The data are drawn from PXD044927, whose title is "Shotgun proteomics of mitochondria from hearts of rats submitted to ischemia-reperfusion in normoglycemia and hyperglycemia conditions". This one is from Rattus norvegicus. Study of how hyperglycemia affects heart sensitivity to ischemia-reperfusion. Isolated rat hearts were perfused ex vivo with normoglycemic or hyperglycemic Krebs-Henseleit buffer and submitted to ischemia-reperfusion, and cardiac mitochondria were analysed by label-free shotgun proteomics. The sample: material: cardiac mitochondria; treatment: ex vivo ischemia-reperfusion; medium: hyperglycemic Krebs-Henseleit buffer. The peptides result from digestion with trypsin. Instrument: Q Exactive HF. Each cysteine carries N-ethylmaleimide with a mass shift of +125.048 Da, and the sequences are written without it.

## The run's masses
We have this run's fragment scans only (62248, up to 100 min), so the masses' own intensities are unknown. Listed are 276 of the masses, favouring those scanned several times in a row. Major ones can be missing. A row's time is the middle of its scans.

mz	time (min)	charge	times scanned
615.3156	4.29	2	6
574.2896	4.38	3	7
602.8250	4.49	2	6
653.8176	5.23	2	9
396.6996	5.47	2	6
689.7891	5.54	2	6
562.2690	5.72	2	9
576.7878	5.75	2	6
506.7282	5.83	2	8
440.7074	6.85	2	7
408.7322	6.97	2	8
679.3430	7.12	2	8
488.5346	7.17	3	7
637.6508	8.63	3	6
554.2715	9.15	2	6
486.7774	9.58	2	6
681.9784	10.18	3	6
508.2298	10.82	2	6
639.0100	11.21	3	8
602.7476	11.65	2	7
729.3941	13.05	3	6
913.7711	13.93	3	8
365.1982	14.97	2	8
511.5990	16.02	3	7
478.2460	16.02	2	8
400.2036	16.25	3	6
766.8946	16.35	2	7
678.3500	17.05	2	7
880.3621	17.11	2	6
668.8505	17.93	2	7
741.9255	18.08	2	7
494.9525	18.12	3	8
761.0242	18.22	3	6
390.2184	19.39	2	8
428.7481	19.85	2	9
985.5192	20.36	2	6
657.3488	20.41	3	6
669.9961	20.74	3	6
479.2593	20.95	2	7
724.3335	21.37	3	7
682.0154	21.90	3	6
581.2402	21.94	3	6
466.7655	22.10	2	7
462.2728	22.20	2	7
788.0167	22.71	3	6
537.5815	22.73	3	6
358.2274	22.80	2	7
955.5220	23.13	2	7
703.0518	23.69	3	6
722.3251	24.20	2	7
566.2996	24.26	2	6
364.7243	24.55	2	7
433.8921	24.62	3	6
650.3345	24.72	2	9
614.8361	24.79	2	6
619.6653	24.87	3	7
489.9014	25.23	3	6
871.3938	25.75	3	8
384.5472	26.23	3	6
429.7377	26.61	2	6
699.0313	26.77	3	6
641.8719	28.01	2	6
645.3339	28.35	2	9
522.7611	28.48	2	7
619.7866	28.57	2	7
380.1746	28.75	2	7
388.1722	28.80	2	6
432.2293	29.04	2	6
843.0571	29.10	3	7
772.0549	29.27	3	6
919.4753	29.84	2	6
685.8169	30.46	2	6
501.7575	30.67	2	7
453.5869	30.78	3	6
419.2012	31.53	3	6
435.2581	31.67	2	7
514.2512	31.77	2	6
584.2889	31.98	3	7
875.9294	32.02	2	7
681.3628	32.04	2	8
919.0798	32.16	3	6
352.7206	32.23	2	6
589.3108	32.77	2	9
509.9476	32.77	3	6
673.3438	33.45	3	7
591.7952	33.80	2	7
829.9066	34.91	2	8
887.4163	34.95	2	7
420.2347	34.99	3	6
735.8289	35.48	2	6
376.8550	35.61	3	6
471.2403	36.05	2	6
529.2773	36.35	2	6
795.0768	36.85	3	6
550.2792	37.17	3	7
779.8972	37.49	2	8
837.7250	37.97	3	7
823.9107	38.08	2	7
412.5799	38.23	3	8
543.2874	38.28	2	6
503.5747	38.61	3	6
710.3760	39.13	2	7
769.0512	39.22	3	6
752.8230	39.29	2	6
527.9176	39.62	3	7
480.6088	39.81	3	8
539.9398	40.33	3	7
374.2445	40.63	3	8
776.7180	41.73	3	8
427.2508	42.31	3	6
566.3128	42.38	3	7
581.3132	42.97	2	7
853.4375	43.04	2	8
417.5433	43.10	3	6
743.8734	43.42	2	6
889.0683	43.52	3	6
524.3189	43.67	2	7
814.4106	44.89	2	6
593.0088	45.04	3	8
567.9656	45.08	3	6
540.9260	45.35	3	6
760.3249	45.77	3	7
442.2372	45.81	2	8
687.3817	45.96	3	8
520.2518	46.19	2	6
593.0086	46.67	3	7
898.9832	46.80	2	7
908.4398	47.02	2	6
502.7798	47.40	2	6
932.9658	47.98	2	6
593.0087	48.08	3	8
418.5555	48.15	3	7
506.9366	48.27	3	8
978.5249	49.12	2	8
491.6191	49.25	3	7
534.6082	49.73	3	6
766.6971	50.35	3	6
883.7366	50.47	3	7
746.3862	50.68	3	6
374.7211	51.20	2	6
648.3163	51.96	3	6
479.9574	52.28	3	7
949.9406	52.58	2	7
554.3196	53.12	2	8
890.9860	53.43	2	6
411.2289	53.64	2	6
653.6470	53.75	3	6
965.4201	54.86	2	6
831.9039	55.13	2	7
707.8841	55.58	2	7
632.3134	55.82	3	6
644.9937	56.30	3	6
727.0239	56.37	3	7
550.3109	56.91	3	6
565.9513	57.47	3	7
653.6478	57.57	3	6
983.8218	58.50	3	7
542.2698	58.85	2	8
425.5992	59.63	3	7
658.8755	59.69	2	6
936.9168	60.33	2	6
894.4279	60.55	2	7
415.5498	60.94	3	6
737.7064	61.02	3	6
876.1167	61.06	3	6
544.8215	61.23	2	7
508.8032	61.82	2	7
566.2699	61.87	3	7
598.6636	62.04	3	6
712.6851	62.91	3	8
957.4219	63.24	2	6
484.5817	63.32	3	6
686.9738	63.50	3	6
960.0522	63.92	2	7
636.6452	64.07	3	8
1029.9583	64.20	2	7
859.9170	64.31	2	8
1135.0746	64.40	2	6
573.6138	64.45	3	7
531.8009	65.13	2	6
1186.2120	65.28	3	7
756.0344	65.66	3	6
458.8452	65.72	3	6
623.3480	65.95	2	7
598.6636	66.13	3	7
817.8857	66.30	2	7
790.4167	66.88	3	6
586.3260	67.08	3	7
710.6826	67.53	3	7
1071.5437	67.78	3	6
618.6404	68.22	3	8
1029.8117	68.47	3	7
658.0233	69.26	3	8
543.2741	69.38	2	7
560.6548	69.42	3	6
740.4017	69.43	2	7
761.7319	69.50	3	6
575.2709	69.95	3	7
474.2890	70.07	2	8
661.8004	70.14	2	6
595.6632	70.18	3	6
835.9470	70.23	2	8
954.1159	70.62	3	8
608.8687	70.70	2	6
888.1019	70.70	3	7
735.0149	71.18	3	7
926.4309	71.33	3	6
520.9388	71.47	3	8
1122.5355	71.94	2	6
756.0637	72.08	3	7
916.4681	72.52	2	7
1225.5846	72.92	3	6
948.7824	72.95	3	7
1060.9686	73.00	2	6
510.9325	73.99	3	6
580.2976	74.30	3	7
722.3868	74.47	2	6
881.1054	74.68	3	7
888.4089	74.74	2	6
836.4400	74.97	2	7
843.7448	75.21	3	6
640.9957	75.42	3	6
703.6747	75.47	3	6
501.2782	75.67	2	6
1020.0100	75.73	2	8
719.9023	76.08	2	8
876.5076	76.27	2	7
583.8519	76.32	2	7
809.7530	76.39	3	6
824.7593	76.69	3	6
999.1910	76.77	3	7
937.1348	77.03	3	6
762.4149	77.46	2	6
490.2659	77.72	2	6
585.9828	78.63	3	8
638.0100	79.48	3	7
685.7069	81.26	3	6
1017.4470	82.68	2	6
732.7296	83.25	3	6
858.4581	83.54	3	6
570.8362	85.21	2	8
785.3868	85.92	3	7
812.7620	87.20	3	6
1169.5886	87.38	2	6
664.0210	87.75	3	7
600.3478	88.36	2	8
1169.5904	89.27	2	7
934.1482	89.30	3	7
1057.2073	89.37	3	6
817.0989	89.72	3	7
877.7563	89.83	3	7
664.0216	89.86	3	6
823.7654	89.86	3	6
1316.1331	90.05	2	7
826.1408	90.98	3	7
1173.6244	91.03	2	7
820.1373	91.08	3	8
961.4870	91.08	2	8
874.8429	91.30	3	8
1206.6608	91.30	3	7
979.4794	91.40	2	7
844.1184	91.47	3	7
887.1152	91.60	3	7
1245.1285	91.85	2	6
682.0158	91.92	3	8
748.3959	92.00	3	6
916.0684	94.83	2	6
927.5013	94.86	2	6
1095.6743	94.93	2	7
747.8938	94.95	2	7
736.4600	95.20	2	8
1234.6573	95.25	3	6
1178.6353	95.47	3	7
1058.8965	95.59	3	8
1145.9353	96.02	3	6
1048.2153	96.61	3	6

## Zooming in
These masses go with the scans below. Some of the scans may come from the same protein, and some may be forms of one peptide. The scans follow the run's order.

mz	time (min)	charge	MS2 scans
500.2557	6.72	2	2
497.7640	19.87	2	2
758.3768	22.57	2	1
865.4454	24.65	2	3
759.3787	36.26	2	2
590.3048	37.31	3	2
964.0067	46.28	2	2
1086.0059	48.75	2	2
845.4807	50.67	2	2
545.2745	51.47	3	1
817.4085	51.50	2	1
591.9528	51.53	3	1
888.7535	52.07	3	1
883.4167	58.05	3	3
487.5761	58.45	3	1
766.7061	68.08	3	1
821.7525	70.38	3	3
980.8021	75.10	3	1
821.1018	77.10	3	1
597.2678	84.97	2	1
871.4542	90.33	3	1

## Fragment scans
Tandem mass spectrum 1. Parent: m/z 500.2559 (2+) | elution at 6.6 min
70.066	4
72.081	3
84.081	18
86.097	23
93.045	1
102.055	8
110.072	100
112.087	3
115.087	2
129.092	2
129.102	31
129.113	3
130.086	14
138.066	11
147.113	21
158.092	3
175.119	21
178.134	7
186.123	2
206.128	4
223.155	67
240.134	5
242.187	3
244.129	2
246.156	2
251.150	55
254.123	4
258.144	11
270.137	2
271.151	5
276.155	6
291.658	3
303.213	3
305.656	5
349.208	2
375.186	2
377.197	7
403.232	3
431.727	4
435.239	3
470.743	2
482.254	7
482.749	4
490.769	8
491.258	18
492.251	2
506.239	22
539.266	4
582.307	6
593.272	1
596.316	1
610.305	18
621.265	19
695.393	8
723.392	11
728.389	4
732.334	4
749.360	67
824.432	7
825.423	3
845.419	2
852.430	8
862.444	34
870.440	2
Possible peptides:
- HLKDEMAR, probability 99%
Source protein: Desmin (Des, P48675)
Annotation: 84.081 = immonium K-NH3, 86.097 = immonium L/I, 102.055 = immonium E, 110.072 = immonium H, 112.087 = immonium R-NH3, 129.113 = immonium R, 158.092 = y1-NH3, 175.119 = y1, 223.155 = a2, 242.187 = int LK, 244.129 = int KD, 246.156 = y2, 251.150 = b2, 375.186 = y6^2+, 377.197 = y3, 431.727 = y7^2+, 506.239 = y4, 621.265 = y5, 732.334 = y6-NH3, 749.360 = y6, 845.419 = y7-NH3, 862.444 = y7
Probable second peptide in the scan: NRPGNALEK, charge 2, m/z 499.77; its peaks: 147.113 = y1, 271.151 = b2, 276.155 = y2, 539.266 = b5, 610.305 = b6, 723.392 = b7, 728.389 = y7, 852.430 = b8

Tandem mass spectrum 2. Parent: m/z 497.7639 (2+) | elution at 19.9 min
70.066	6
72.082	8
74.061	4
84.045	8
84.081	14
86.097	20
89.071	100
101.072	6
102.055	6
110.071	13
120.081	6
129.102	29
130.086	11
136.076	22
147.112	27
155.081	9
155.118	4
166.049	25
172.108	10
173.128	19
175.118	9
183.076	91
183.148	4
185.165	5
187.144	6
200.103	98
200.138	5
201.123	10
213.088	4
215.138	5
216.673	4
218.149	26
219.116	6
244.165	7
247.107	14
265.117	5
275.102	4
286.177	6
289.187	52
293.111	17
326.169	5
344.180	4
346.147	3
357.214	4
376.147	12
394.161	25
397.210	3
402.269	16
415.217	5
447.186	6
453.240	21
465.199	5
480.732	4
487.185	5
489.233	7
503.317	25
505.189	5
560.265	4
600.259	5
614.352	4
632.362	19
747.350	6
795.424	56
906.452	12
Possible peptides:
- AQYETIAAK, probability 99%
Source protein: Desmin (Des, P48675)
Annotation: 74.061 = immonium T, 84.045 = immonium E-H2O, 84.081 = immonium K-NH3, 86.097 = immonium L/I, 101.072 = immonium Q, 102.055 = immonium E, 129.102 = y1-H2O, 130.086 = y1-NH3, 136.076 = immonium Y, 147.112 = y1, 172.108 = a2, 183.076 = b2-NH3, 187.144 = int TI-CO, 200.103 = b2, 200.138 = y2-H2O, 201.123 = y2-NH3, 215.138 = int TI, 218.149 = y2, 265.117 = int YE-CO, 275.102 = int YE-H2O, 286.177 = int TIA, 289.187 = y3, 293.111 = int YE, 326.169 = int ETI-H2O, 344.180 = int ETI, 357.214 = int TIAA, 376.147 = int YET-H2O, 394.161 = int YET, 402.269 = y4, 415.217 = int ETIA, 453.240 = y8-H2O^2+, 503.317 = y5, 614.352 = y6-H2O, 632.362 = y6, 795.424 = y7, 906.452 = y8-NH3

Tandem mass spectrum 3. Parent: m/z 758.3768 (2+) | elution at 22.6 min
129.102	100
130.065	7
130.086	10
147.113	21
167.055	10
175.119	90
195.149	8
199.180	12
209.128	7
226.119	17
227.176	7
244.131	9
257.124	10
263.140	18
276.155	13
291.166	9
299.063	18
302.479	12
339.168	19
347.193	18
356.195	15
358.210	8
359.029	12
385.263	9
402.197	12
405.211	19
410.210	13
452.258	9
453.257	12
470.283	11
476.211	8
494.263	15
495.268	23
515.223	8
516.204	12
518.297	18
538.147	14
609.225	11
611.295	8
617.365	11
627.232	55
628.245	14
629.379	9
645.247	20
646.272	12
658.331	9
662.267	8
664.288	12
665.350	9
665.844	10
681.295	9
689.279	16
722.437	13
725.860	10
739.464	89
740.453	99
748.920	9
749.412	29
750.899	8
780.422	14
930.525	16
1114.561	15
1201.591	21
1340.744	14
Possible peptides:
- ADKSGNYYVINGSK, probability 90%
Source protein: Short/branched chain specific acyl-CoA dehydrogenase, mitochondrial (Acadsb, P70584)
Annotation: 129.102 = y1-H2O, 130.086 = y1-NH3, 147.113 = y1, 291.166 = y3, 402.197 = b4, 405.211 = y4, 518.297 = y5, 617.365 = y6, 665.350 = y12^2+, 780.422 = y7, 1114.561 = y10, 1201.591 = y11

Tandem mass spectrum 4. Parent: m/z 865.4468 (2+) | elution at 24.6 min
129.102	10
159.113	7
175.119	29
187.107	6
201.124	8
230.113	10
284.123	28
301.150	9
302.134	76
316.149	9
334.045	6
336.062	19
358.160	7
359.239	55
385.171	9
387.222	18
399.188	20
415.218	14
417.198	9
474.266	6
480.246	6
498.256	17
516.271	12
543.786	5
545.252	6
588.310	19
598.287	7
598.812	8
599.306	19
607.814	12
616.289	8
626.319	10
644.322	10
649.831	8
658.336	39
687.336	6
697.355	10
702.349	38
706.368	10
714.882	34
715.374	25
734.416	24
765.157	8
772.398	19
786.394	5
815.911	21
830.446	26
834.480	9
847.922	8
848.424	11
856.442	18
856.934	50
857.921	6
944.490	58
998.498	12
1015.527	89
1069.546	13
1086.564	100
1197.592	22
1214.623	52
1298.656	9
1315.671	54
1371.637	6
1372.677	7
Possible peptides:
- VSDLTQAANKNNDALR, probability 99%
Source protein: Desmin (Des, P48675)
Annotation: 159.113 = a2, 175.119 = y1, 187.107 = b2, 230.113 = int TQ, 284.123 = b3-H2O, 301.150 = int TQA, 302.134 = b3, 316.149 = int SDL, 359.239 = y3, 387.222 = a4, 415.218 = b4, 417.198 = int SDLT, 474.266 = y4, 498.256 = b5-H2O, 516.271 = b5, 543.786 = y10^2+, 588.310 = y5, 598.812 = y11-H2O^2+, 599.306 = y11-NH3^2+, 607.814 = y11^2+, 626.319 = b6-H2O, 644.322 = b6, 649.831 = y12-NH3^2+, 658.336 = y12^2+, 697.355 = b7-H2O, 702.349 = y6, 706.368 = y13-NH3^2+, 714.882 = y13^2+, 772.398 = y14^2+, 786.394 = b8, 815.911 = y15^2+, 830.446 = y7, 856.442 = prec-H2O^2+, 856.934 = prec-NH3^2+, 944.490 = y8, 998.498 = y9-NH3, 1015.527 = y9, 1069.546 = y10-NH3, 1086.564 = y10, 1197.592 = y11-NH3, 1214.623 = y11, 1298.656 = y12-NH3, 1315.671 = y12, 1371.637 = b13

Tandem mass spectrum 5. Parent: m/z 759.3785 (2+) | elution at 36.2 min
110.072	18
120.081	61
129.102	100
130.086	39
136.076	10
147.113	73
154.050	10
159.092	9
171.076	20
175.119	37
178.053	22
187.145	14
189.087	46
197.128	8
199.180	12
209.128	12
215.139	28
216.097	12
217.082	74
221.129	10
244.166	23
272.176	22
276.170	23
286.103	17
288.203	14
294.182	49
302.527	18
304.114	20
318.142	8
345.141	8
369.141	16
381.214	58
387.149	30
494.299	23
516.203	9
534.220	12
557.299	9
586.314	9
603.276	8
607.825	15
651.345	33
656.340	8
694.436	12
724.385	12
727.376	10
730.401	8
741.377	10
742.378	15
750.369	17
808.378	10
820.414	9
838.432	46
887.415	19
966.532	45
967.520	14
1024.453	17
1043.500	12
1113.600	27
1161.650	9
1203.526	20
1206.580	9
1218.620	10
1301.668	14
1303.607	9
Possible peptides:
- SESTFKNTEISFK, probability 99%
Source protein: Fatty acid-binding protein, adipocyte (Fabp4, P70623)
Annotation: 120.081 = immonium F, 129.102 = y1-H2O, 130.086 = y1-NH3, 147.113 = y1, 189.087 = a2, 216.097 = int NT, 217.082 = b2, 276.170 = y2-H2O, 286.103 = b3-H2O, 294.182 = y2, 304.114 = b3, 345.141 = int NTE, 381.214 = y3, 387.149 = b4-H2O, 494.299 = y4, 534.220 = b5-H2O, 557.299 = y9^2+, 607.825 = y10^2+, 651.345 = y11^2+, 724.385 = y6, 750.369 = prec-H2O^2+, 820.414 = y7-H2O, 838.432 = y7, 966.532 = y8, 1024.453 = b9, 1113.600 = y9, 1206.580 = b11-H2O, 1301.668 = y11

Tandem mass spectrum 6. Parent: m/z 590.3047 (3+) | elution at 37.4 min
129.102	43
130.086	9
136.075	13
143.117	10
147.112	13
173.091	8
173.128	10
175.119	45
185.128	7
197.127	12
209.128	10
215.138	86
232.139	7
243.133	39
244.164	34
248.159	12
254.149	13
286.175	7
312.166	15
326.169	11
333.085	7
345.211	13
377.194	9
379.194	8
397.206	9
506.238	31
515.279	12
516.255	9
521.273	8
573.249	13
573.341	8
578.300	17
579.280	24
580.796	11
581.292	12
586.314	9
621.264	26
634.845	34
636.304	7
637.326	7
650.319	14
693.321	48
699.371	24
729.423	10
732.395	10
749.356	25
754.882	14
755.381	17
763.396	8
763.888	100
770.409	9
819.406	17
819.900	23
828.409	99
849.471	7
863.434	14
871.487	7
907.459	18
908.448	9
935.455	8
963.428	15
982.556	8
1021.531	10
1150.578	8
Compared with scan 1, this peptide measures about 769.40 Da heavier. Recurring here: that scan's y1, y3, y4, y5 and y6.
Possible peptides:
- LEEEIRHLKDEMAR, probability 99%
Source protein: Desmin (Des, P48675)
Annotation: 175.119 = y1, 215.138 = a2, 243.133 = b2, 377.194 = y3, 506.238 = y4, 578.300 = y9^2+, 621.264 = y5, 634.845 = y10^2+, 699.371 = y11^2+, 749.356 = y6, 754.882 = y12-H2O^2+, 755.381 = y12-NH3^2+, 763.888 = y12^2+, 770.409 = b6, 819.406 = y13-H2O^2+, 819.900 = y13-NH3^2+, 828.409 = y13^2+, 907.459 = b7

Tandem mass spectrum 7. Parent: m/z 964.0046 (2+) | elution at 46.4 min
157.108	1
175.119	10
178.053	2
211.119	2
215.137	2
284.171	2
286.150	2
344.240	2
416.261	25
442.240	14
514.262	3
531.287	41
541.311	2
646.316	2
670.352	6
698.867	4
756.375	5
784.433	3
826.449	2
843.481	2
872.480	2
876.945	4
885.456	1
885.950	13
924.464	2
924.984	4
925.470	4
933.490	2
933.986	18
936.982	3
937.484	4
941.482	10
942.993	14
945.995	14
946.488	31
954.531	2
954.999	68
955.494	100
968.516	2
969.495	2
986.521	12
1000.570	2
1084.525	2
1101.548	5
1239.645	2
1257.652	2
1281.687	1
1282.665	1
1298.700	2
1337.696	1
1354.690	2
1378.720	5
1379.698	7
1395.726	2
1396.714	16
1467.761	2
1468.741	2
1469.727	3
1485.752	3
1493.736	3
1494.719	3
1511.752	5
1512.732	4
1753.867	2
Possible peptides:
- ARVDVERDNLIDDLQR, probability 98%
Source protein: Desmin (Des, P48675)
Annotation: 157.108 = y1-H2O, 175.119 = y1, 211.119 = b2-NH3, 286.150 = y2-NH3, 416.261 = y3, 442.240 = b4, 514.262 = y4-NH3, 531.287 = y4, 541.311 = b5, 646.316 = y5, 670.352 = b6, 698.867 = b12^2+, 756.375 = b13^2+, 826.449 = b7, 872.480 = y7, 876.945 = b15^2+, 924.464 = b8-NH3, 941.482 = b8, 954.999 = prec-H2O^2+, 955.494 = prec-NH3^2+, 968.516 = y8-H2O, 969.495 = y8-NH3, 986.521 = y8, 1084.525 = y9-NH3, 1101.548 = y9, 1239.645 = y10-H2O, 1257.652 = y10, 1281.687 = b11, 1378.720 = b12-H2O, 1379.698 = b12-NH3, 1396.714 = b12, 1467.761 = y12-H2O, 1468.741 = y12-NH3, 1485.752 = y12, 1493.736 = b13-H2O, 1494.719 = b13-NH3, 1511.752 = b13

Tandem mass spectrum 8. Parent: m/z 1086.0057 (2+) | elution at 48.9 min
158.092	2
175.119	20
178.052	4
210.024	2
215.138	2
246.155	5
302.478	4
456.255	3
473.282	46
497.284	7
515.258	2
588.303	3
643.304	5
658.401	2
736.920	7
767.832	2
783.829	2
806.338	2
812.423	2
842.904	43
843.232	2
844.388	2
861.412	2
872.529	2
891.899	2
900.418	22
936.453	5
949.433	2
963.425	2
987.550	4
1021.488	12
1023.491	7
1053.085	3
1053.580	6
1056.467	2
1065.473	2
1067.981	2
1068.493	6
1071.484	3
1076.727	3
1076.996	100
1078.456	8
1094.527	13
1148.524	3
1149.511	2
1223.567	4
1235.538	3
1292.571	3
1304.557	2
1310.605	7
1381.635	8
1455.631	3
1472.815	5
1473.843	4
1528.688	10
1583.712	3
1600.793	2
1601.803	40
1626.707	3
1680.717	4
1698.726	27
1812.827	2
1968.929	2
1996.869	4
Possible peptides:
- ELEDRFASEASGYQDNIAR, probability 99%
Source protein: Desmin (Des, P48675)
Annotation: 158.092 = y1-NH3, 175.119 = y1, 215.138 = a2, 246.155 = y2, 456.255 = y4-NH3, 473.282 = y4, 588.303 = y5, 643.304 = b5, 783.829 = b14-NH3^2+, 842.904 = y15^2+, 844.388 = b7-NH3, 861.412 = b7, 891.899 = y16-NH3^2+, 900.418 = y16^2+, 936.453 = y8, 963.425 = b17^2+, 1021.488 = y18^2+, 1023.491 = y9, 1076.996 = prec-H2O^2+, 1094.527 = y10, 1148.524 = b10, 1223.567 = y11, 1235.538 = b11, 1292.571 = b12, 1310.605 = y12, 1381.635 = y13, 1455.631 = b13, 1528.688 = y14, 1583.712 = b14, 1680.717 = b15-H2O, 1698.726 = b15, 1996.869 = b18

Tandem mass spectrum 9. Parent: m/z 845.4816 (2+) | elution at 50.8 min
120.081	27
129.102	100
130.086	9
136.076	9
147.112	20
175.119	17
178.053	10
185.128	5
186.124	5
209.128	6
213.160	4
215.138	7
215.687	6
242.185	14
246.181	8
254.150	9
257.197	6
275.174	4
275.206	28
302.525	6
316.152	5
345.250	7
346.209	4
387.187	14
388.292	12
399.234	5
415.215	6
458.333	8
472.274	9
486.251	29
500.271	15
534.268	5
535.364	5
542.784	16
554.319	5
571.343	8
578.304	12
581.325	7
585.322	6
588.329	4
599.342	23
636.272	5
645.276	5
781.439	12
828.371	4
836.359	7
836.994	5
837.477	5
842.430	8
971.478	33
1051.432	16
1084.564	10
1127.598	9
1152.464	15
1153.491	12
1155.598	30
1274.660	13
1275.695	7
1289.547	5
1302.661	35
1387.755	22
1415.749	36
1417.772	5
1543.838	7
Possible peptides:
- RIESLNEEIAFLKK, probability 99%
Source protein: Desmin (Des, P48675)
Annotation: 120.081 = immonium F, 129.102 = y1-H2O, 130.086 = y1-NH3, 147.112 = y1, 185.128 = int IA, 242.185 = int LK, 257.197 = y2-H2O, 275.206 = y2, 388.292 = y3, 399.234 = b3, 486.251 = b8^2+, 534.268 = b9-NH3^2+, 535.364 = y4, 542.784 = b9^2+, 578.304 = b10^2+, 599.342 = b5, 842.430 = b7, 971.478 = b8, 1084.564 = b9, 1127.598 = a10, 1155.598 = b10, 1302.661 = b11, 1387.755 = a12, 1415.749 = b12, 1543.838 = b13

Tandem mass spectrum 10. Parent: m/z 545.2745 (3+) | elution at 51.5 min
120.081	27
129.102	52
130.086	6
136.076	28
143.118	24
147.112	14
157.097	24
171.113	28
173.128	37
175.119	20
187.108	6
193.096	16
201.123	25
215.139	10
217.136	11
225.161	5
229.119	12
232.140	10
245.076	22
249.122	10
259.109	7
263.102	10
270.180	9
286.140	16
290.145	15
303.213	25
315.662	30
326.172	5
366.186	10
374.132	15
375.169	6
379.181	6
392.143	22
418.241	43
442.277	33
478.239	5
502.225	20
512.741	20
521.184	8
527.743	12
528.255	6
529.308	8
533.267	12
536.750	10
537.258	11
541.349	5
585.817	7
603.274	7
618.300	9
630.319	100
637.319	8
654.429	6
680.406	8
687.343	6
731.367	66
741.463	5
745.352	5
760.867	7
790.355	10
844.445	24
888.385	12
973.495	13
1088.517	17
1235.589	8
Possible peptides:
- LGVEFDEITPDDRK, probability 99%
Source protein: Fatty acid-binding protein, adipocyte (Fabp4, P70623)
Annotation: 120.081 = immonium F, 129.102 = y1-H2O, 130.086 = y1-NH3, 143.118 = a2, 147.112 = y1, 157.097 = int GV, 171.113 = b2, 201.123 = int VE-CO, 215.139 = int IT, 229.119 = int VE, 245.076 = int DE, 263.102 = int FD, 270.180 = b3, 286.140 = int GVE, 303.213 = y2, 315.662 = y5^2+, 366.186 = y6^2+, 374.132 = int EFD-H2O, 392.143 = int EFD, 418.241 = y3, 478.239 = y8-H2O^2+, 521.184 = int EFDE, 533.267 = y4, 618.300 = y10^2+, 630.319 = y5, 731.367 = y6, 760.867 = y13^2+, 790.355 = b7, 844.445 = y7, 973.495 = y8, 1088.517 = y9, 1235.589 = y10

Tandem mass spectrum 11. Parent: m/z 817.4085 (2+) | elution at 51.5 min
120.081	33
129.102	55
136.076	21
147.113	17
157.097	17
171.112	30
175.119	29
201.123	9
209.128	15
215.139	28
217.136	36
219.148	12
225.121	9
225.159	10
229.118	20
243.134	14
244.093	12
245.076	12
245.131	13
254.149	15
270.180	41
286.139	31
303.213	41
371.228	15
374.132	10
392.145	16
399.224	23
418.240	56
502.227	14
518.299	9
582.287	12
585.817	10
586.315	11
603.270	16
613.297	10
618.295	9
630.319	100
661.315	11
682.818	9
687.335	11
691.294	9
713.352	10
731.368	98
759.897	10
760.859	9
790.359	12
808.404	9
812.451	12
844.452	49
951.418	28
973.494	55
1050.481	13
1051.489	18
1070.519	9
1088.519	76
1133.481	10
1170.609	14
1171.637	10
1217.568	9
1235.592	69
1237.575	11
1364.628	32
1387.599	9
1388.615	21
Same neutral mass as scan 10, at another charge and at about the same time. Shared peaks include that scan's y5, y6, y7, y8, y9, y10, y10^2+ and y13^2+.
Possible peptides:
- LGVEFDEITPDDRK, probability 99%
Source protein: Fatty acid-binding protein, adipocyte (Fabp4, P70623)
Annotation: 120.081 = immonium F, 129.102 = y1-H2O, 147.113 = y1, 157.097 = int GV, 171.112 = b2, 201.123 = int VE-CO, 215.139 = int IT, 225.121 = int EI-H2O, 229.118 = int VE, 243.134 = int EI, 245.076 = int DE, 270.180 = b3, 286.139 = int GVE, 303.213 = y2, 371.228 = a4, 374.132 = int EFD-H2O, 392.145 = int EFD, 399.224 = b4, 418.240 = y3, 613.297 = y5-NH3, 618.295 = y10^2+, 630.319 = y5, 661.315 = b6, 682.818 = y11^2+, 713.352 = y6-H2O, 731.368 = y6, 760.859 = y13^2+, 790.359 = b7, 808.404 = prec-H2O^2+, 844.452 = y7, 973.494 = y8, 1070.519 = y9-H2O, 1088.519 = y9, 1217.568 = y10-H2O, 1235.592 = y10, 1364.628 = y11

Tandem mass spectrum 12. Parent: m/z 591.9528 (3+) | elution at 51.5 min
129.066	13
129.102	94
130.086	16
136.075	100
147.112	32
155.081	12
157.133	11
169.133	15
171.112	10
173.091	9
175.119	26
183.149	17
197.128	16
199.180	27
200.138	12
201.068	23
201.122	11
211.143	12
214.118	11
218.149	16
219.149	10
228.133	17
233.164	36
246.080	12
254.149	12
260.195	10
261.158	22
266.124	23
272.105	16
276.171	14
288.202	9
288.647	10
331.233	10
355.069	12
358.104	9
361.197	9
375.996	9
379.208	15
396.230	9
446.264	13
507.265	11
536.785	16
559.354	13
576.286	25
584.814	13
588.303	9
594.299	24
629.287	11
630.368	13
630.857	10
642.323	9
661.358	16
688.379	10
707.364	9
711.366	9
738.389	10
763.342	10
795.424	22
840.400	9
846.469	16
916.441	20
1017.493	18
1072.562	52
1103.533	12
Possible peptides:
- HQIQSYTCEIDALK, probability 99%
Source protein: Desmin (Des, P48675)
Annotation: 129.102 = y1-H2O, 130.086 = y1-NH3, 136.075 = immonium Y, 147.112 = y1, 260.195 = y2, 266.124 = b2, 288.647 = b5-H2O^2+, 331.233 = y3, 361.197 = b3-H2O, 379.208 = b3, 446.264 = y4, 507.265 = b4, 576.286 = b5-H2O, 594.299 = b5, 688.379 = y6, 840.400 = b7-H2O, 916.441 = y7, 1017.493 = y8

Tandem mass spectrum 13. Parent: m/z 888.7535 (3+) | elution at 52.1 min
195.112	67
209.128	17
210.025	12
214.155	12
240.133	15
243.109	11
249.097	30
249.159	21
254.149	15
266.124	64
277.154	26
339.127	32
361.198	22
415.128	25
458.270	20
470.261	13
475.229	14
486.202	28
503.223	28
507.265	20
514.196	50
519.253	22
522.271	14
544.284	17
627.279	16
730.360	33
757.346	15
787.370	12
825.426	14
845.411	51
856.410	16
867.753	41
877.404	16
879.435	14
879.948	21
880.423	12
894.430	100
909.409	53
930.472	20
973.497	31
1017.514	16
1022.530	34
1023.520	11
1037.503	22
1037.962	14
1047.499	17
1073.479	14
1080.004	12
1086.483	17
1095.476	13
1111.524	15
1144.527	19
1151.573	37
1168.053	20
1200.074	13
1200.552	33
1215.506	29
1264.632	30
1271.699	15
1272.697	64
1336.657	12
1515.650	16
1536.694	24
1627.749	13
Against scan 12, the neutral mass is about 890.40 Da heavier. Shared peaks include scan 12's b2 and b4. Moved by the same mass: scan 12's y1 to 1037.503 (y9 here), y4 to 1336.657 (y12 here).
Possible peptides:
- HQIQSYTCEIDALKGTNDSLM[Oxidation]R, probability 90%
Source protein: Desmin (Des, P48675)
Annotation: 249.097 = b2-NH3, 266.124 = b2, 361.198 = b3-H2O, 458.270 = y4-CH4SO, 507.265 = b4, 519.253 = y9^2+, 522.271 = y4, 845.411 = y8-CH4SO, 909.409 = y8, 1037.503 = y9, 1086.483 = b8, 1200.074 = y20^2+, 1215.506 = b9, 1336.657 = y12, 1627.749 = b13

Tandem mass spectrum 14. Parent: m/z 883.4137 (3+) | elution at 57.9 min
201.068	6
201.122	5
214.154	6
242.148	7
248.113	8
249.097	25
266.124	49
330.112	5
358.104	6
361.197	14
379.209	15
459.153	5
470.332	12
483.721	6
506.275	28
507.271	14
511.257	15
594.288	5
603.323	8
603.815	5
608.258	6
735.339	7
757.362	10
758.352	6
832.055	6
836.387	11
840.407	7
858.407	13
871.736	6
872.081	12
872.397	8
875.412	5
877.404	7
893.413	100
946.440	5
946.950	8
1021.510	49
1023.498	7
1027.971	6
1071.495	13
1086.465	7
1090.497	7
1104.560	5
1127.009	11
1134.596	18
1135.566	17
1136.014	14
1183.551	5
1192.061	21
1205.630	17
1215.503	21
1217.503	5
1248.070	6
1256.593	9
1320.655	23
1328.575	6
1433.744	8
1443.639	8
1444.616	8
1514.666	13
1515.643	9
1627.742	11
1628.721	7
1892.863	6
Against scan 13, this peptide measures about 16.02 Da lighter. Shared peaks include scan 13's b2, b4, b8, b9 and b13. Shifted by that mass, divided by the ion's charge: scan 13's y12 to 1320.655, y20^2+ to 1192.061.
Possible peptides:
- HQIQSYTCEIDALKGTNDSLMR, probability 90%
Source protein: Desmin (Des, P48675)
Annotation: 201.122 = int SL, 214.154 = int QI-CO, 242.148 = int QI, 248.113 = b2-H2O, 249.097 = b2-NH3, 266.124 = b2, 330.112 = int TC, 358.104 = int CE, 361.197 = b3-H2O, 379.209 = b3, 459.153 = int TCE, 506.275 = y4, 507.271 = b4, 511.257 = y9^2+, 594.288 = b5, 603.323 = y11^2+, 608.258 = b9^2+, 735.339 = y6, 757.362 = b6, 836.387 = y7, 840.407 = b7-H2O, 858.407 = b7, 875.412 = y8-H2O, 877.404 = prec-H2O^3+, 893.413 = y8, 946.440 = y16^2+, 946.950 = y16^2+ 13C, 1021.510 = y9, 1027.971 = y17^2+, 1071.495 = y18^2+, 1086.465 = b8, 1127.009 = y19-NH3^2+, 1134.596 = y10, 1183.551 = y20-NH3^2+, 1192.061 = y20^2+, 1205.630 = y11, 1215.503 = b9, 1320.655 = y12, 1328.575 = b10, 1433.744 = y13, 1443.639 = b11, 1514.666 = b12, 1627.742 = b13

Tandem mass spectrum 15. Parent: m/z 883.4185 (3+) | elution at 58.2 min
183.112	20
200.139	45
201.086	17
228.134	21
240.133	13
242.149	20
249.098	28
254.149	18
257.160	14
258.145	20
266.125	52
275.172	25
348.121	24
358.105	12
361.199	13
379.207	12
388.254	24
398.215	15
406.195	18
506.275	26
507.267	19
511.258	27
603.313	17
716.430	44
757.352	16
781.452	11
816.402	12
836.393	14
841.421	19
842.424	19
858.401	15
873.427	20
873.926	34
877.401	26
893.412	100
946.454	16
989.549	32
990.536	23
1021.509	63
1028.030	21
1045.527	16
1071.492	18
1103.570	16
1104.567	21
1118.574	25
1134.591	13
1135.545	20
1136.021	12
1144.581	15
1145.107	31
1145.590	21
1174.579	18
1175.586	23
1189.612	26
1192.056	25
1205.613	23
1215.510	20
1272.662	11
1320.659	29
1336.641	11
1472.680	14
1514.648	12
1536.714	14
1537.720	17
Same precursor as scan 14 and at about the same time. Recurring here: that scan's y9^2+, y10, y11, y11^2+, y12, y16^2+, y18^2+ and y20^2+.
Possible peptides:
- HQIQSYTCEIDALKGTNDSLMR, probability 99%
Source protein: Desmin (Des, P48675)
Annotation: 242.149 = int QI, 249.098 = b2-NH3, 266.125 = b2, 358.105 = int CE, 361.199 = b3-H2O, 379.207 = b3, 506.275 = y4, 507.267 = b4, 511.258 = y9^2+, 603.313 = y11^2+, 757.352 = b6, 836.393 = y7, 858.401 = b7, 877.401 = prec-H2O^3+, 893.412 = y8, 946.454 = y16^2+, 1021.509 = y9, 1071.492 = y18^2+, 1134.591 = y10, 1192.056 = y20^2+, 1205.613 = y11, 1215.510 = b9, 1320.659 = y12, 1514.648 = b12

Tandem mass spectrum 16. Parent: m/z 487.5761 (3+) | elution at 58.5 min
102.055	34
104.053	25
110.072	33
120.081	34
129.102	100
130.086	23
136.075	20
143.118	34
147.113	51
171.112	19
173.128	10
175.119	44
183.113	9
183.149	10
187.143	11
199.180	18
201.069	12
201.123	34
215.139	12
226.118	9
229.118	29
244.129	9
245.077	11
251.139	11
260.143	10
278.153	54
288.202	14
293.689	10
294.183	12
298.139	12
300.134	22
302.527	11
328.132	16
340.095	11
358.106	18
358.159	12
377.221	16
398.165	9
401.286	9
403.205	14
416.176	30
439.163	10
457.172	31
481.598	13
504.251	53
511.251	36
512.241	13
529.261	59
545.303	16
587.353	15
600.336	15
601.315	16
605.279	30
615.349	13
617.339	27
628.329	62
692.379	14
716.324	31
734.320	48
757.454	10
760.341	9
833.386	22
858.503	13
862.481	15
Possible peptides:
- DGDKLVVECVMK, probability 99%
Source protein: Fatty acid-binding protein, adipocyte (Fabp4, P70623)
Annotation: 102.055 = immonium E, 104.053 = immonium M, 129.102 = y1-H2O, 130.086 = y1-NH3, 147.113 = y1, 260.143 = y2-H2O, 278.153 = y2, 377.221 = y3, 398.165 = b4-H2O, 416.176 = b4, 439.163 = int VEC-H2O, 457.172 = int VEC, 511.251 = b5-H2O, 529.261 = b5, 600.336 = a6, 605.279 = y4, 628.329 = b6, 734.320 = y5, 833.386 = y6
Probable second peptide in the scan: IDEVEEMLTNNR, charge 3, m/z 488.23; its peaks: 175.119 = y1, 229.118 = b2, 358.159 = b3, 403.205 = y3, 504.251 = y4, 617.339 = y5

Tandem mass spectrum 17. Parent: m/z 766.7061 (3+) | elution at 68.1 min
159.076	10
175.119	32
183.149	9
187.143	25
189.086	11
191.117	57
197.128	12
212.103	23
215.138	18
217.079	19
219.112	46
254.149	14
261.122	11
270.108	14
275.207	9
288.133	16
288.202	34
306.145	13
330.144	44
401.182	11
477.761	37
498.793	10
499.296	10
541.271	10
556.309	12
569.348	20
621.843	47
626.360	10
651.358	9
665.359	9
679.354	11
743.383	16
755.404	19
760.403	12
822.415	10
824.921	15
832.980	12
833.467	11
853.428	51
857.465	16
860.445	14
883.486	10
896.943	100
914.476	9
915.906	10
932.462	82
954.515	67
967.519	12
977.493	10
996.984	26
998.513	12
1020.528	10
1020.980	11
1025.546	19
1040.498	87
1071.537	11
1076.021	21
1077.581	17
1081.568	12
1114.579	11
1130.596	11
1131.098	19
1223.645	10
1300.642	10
Possible peptides:
- FASEASGYQDNIARLEEEIR, probability 99%
Source protein: Desmin (Des, P48675)
Annotation: 159.076 = int AS, 175.119 = y1, 191.117 = a2, 219.112 = b2, 288.133 = b3-H2O, 288.202 = y2, 306.145 = b3, 556.309 = y9-NH3^2+, 621.843 = y10^2+, 679.354 = y11^2+, 743.383 = y12^2+, 824.921 = y13^2+, 853.428 = y14^2+, 896.943 = y15^2+, 932.462 = y16^2+, 996.984 = y17^2+, 1040.498 = y18^2+, 1076.021 = y19^2+

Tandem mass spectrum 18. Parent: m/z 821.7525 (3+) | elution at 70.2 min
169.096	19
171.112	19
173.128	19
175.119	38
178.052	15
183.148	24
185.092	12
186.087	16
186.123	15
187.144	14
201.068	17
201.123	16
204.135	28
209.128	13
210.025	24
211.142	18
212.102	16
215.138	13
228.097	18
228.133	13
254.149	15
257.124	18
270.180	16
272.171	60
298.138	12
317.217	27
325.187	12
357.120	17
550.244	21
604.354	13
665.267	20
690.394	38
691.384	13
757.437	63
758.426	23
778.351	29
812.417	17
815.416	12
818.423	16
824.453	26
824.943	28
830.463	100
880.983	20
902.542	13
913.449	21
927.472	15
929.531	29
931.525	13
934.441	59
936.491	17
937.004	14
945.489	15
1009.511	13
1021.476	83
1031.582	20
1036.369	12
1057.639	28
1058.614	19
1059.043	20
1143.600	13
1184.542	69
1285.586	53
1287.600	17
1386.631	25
Possible peptides:
- ASSTCQLTFENVKVPETSVLGK, probability 90%
Source protein: Short/branched chain specific acyl-CoA dehydrogenase, mitochondrial (Acadsb, P70584)
Annotation: 186.123 = y2-H2O, 204.135 = y2, 228.097 = b3-H2O, 270.180 = int VLG, 317.217 = y3, 691.384 = y13-H2O^2+, 824.453 = y15^2+, 830.463 = y8, 880.983 = y16^2+, 929.531 = y9, 936.491 = y17-NH3^2+, 1057.639 = y10, 1059.043 = y18^2+
Probable second peptide in the scan: AGQTTYSGVIDCFR, charge 2, m/z 821.88; its peaks: 175.119 = y1, 257.124 = b3, 550.244 = y3, 778.351 = y5, 934.441 = y7, 1021.476 = y8, 1184.542 = y9, 1285.586 = y10, 1386.631 = y11

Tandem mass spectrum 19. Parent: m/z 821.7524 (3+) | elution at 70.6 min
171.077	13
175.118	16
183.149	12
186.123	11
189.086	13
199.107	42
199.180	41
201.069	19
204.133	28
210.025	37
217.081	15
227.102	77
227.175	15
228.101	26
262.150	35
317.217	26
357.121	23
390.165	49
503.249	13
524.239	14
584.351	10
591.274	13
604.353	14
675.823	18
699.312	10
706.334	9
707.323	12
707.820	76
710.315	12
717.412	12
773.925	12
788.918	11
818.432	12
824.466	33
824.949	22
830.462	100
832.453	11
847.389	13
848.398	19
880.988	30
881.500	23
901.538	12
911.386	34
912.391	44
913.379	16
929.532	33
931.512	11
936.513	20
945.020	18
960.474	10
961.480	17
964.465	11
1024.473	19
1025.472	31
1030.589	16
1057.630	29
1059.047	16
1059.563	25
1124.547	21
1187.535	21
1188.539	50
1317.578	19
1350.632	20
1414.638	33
The same precursor as scan 18 and at about the same time. Recurring here: scan 18's y2, y3, y8, y9, y10, y15^2+, y16^2+ and y18^2+.
Possible peptides:
- ASSTCQLTFENVKVPETSVLGK, probability 99%
Source protein: Short/branched chain specific acyl-CoA dehydrogenase, mitochondrial (Acadsb, P70584)
Annotation: 186.123 = y2-H2O, 204.133 = y2, 228.101 = b3-H2O, 317.217 = y3, 773.925 = y14^2+, 824.466 = y15^2+, 830.462 = y8, 880.988 = y16^2+, 929.532 = y9, 936.513 = y17-NH3^2+, 945.020 = y17^2+, 1024.473 = b18^2+, 1057.630 = y10, 1059.047 = y18^2+
Probable second peptide in the scan: ILPEYLSNWTM[Oxidation]EK, charge 2, m/z 820.41; its peaks: 227.175 = b2, 524.239 = y4, 710.315 = y5, 911.386 = y7, 1187.535 = y9

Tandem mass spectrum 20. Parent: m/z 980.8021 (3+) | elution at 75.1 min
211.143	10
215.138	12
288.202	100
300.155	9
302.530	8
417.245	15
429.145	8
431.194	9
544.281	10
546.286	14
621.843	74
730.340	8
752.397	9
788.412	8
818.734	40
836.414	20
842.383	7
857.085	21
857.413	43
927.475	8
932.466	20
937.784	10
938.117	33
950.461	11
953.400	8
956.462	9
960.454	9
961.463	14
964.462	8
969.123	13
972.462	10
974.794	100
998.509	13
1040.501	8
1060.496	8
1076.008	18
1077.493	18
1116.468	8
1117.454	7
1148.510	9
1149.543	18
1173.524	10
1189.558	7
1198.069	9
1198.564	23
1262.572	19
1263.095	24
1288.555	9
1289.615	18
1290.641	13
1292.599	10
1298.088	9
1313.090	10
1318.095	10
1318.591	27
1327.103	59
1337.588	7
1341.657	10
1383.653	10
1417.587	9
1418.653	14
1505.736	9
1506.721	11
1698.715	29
Compared with scan 17, this peptide measures about 642.29 Da heavier. Recurring here: that scan's y2, y10^2+, y16^2+, y18^2+ and y19^2+.
Possible peptides:
- ELEDRFASEASGYQDNIARLEEEIR, probability 99%
Source protein: Desmin (Des, P48675)
Annotation: 215.138 = a2, 288.202 = y2, 417.245 = y3, 546.286 = y4, 621.843 = y10^2+, 788.412 = y6, 857.085 = y22^3+, 857.413 = y22^3+ 13C, 927.475 = y7-NH3, 932.466 = y16^2+, 937.784 = y24^3+, 938.117 = y24^3+ 13C, 974.794 = prec-H2O^3+, 998.509 = y8-NH3, 1040.501 = y18^2+, 1076.008 = y19^2+, 1077.493 = b9, 1148.510 = b10, 1149.543 = y20^2+, 1189.558 = b21-NH3^2+, 1198.069 = b21^2+, 1198.564 = b21^2+ 13C, 1262.572 = b22^2+, 1292.599 = b12, 1318.095 = b23-H2O^2+, 1318.591 = b23-NH3^2+, 1327.103 = b23^2+, 1383.653 = b24^2+, 1698.715 = b15

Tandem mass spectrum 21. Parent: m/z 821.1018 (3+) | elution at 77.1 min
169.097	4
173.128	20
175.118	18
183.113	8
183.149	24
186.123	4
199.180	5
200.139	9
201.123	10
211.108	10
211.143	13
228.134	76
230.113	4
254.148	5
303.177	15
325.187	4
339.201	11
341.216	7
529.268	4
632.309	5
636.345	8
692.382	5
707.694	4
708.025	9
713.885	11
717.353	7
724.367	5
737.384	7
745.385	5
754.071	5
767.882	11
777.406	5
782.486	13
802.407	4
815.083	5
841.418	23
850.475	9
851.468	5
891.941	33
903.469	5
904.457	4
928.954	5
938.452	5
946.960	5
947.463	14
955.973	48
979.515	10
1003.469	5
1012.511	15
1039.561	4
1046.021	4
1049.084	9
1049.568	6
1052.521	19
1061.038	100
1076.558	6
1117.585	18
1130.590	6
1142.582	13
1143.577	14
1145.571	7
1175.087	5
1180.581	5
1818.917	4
Possible peptides:
- INLPIQTFSALNFRETSPEQR, probability 99%
Source protein: Desmin (Des, P48675)
Annotation: 175.118 = y1, 183.149 = int LP-CO, 200.139 = a2, 211.108 = b2-NH3, 211.143 = int LP, 228.134 = b2, 230.113 = int QT, 303.177 = y2, 325.187 = int NLP, 339.201 = int PIQ, 341.216 = b3, 529.268 = y4, 632.309 = y10^2+, 707.694 = y18^3+, 708.025 = y18^3+ 13C, 717.353 = y6, 724.367 = y12^2+, 745.385 = y19^3+, 767.882 = y13^2+, 841.418 = y14^2+, 891.941 = y15^2+, 946.960 = y16-H2O^2+, 947.463 = y16-NH3^2+, 955.973 = y16^2+, 1012.511 = y17^2+, 1052.521 = y18-NH3^2+, 1061.038 = y18^2+, 1117.585 = y19^2+

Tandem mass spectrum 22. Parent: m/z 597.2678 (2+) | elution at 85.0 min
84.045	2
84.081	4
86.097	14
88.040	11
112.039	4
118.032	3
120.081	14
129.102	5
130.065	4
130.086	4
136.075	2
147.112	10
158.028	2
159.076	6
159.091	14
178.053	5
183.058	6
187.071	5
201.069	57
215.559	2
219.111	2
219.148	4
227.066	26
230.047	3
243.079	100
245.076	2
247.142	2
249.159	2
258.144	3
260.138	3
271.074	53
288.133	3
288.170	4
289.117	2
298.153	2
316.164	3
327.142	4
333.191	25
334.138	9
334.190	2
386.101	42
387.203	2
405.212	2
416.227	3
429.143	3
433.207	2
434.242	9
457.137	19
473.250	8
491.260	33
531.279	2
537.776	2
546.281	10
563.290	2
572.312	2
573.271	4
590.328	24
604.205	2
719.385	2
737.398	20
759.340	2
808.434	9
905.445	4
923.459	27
Possible peptides:
- [Acetyl]-CDAFVGTWK, probability 99%
Source protein: Fatty acid-binding protein, adipocyte (Fabp4, P70623)
Annotation: 84.081 = immonium K-NH3, 88.040 = immonium D, 120.081 = immonium F, 129.102 = y1-H2O, 130.086 = y1-NH3, 147.112 = y1, 159.076 = int GT, 159.091 = immonium W, 187.071 = int DA, 219.111 = int AF, 219.148 = int FV-CO, 243.079 = a1, 247.142 = int FV, 258.144 = int VGT, 260.138 = int TW-CO, 271.074 = b1, 288.133 = int TW, 316.164 = y2-NH3, 333.191 = y2, 334.138 = int DAF, 386.101 = b2, 405.212 = int FVGT, 416.227 = y3-H2O, 429.143 = a3, 433.207 = int DAFV, 434.242 = y3, 457.137 = b3, 473.250 = y4-H2O, 491.260 = y4, 572.312 = y5-H2O, 590.328 = y5, 604.205 = b4, 719.385 = y6-H2O, 737.398 = y6, 808.434 = y7, 905.445 = y8-H2O, 923.459 = y8

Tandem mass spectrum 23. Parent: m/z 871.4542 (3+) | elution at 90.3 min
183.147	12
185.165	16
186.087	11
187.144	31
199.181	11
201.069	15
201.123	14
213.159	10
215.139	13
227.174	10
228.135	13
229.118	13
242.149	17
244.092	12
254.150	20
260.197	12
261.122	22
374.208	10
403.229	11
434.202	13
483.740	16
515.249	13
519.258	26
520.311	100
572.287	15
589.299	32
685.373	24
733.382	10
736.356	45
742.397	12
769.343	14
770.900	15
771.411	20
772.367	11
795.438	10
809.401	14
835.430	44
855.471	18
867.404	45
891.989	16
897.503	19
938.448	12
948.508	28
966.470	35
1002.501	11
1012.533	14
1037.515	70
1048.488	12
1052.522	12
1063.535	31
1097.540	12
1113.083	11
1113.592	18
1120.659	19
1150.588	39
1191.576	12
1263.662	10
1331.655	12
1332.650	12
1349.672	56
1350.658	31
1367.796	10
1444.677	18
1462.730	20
Possible peptides:
- IGIAAQMLGLAQGCFDYTIPYIK at M+1, probability 90%
Source protein: Short/branched chain specific acyl-CoA dehydrogenase, mitochondrial (Acadsb, P70584)
Annotation: 260.197 = y2, 520.311 = y4, 685.373 = b7, 855.471 = b9, 897.503 = y7, 1012.533 = y8, 1444.677 = y11

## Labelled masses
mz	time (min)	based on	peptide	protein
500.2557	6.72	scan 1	HLKDEMAR	Des
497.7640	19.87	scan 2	AQYETIAAK	Des
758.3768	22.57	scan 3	ADKSGNYYVINGSK	Acadsb
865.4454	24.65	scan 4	VSDLTQAANKNNDALR	Des
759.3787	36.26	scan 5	SESTFKNTEISFK	Fabp4
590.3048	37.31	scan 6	LEEEIRHLKDEMAR	Des
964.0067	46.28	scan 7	ARVDVERDNLIDDLQR	Des
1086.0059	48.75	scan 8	ELEDRFASEASGYQDNIAR	Des
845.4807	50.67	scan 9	RIESLNEEIAFLKK	Des
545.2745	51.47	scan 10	LGVEFDEITPDDRK	Fabp4
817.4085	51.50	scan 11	LGVEFDEITPDDRK	Fabp4
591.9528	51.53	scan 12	HQIQSYTCEIDALK	Des
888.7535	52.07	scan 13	HQIQSYTCEIDALKGTNDSLM[Oxidation]R	Des
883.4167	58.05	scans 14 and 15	HQIQSYTCEIDALKGTNDSLMR	Des
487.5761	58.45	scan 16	DGDKLVVECVMK	Fabp4
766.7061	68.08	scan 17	FASEASGYQDNIARLEEEIR	Des
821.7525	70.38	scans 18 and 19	ASSTCQLTFENVKVPETSVLGK	Acadsb
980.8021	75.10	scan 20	ELEDRFASEASGYQDNIARLEEEIR	Des
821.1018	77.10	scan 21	INLPIQTFSALNFRETSPEQR	Des
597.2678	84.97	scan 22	[Acetyl]-CDAFVGTWK	Fabp4
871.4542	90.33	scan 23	IGIAAQMLGLAQGCFDYTIPYIK at M+1	Acadsb

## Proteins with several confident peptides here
- Scans 1, 2, 4, 6, 7, 8, 9, 12, 13, 14, 15, 17, 20 and 21: 12 peptides of Desmin (Des, P48675). These scans cover residues 173-188, 227-240, 278-286, 299-314, 325-346, 350-382 and 415-435 of its 469 residues.
- Scans 3, 18, 19 and 23: 3 peptides of Short/branched chain specific acyl-CoA dehydrogenase, mitochondrial (Acadsb, P70584). These scans cover residues 192-205, 257-278 and 295-317 of its 432 residues.
- Scans 5, 10, 11, 16 and 22: 4 peptides of Fatty acid-binding protein, adipocyte (Fabp4, P70623). These scans cover residues 2-10, 54-80 and 110-121 of its 132 residues.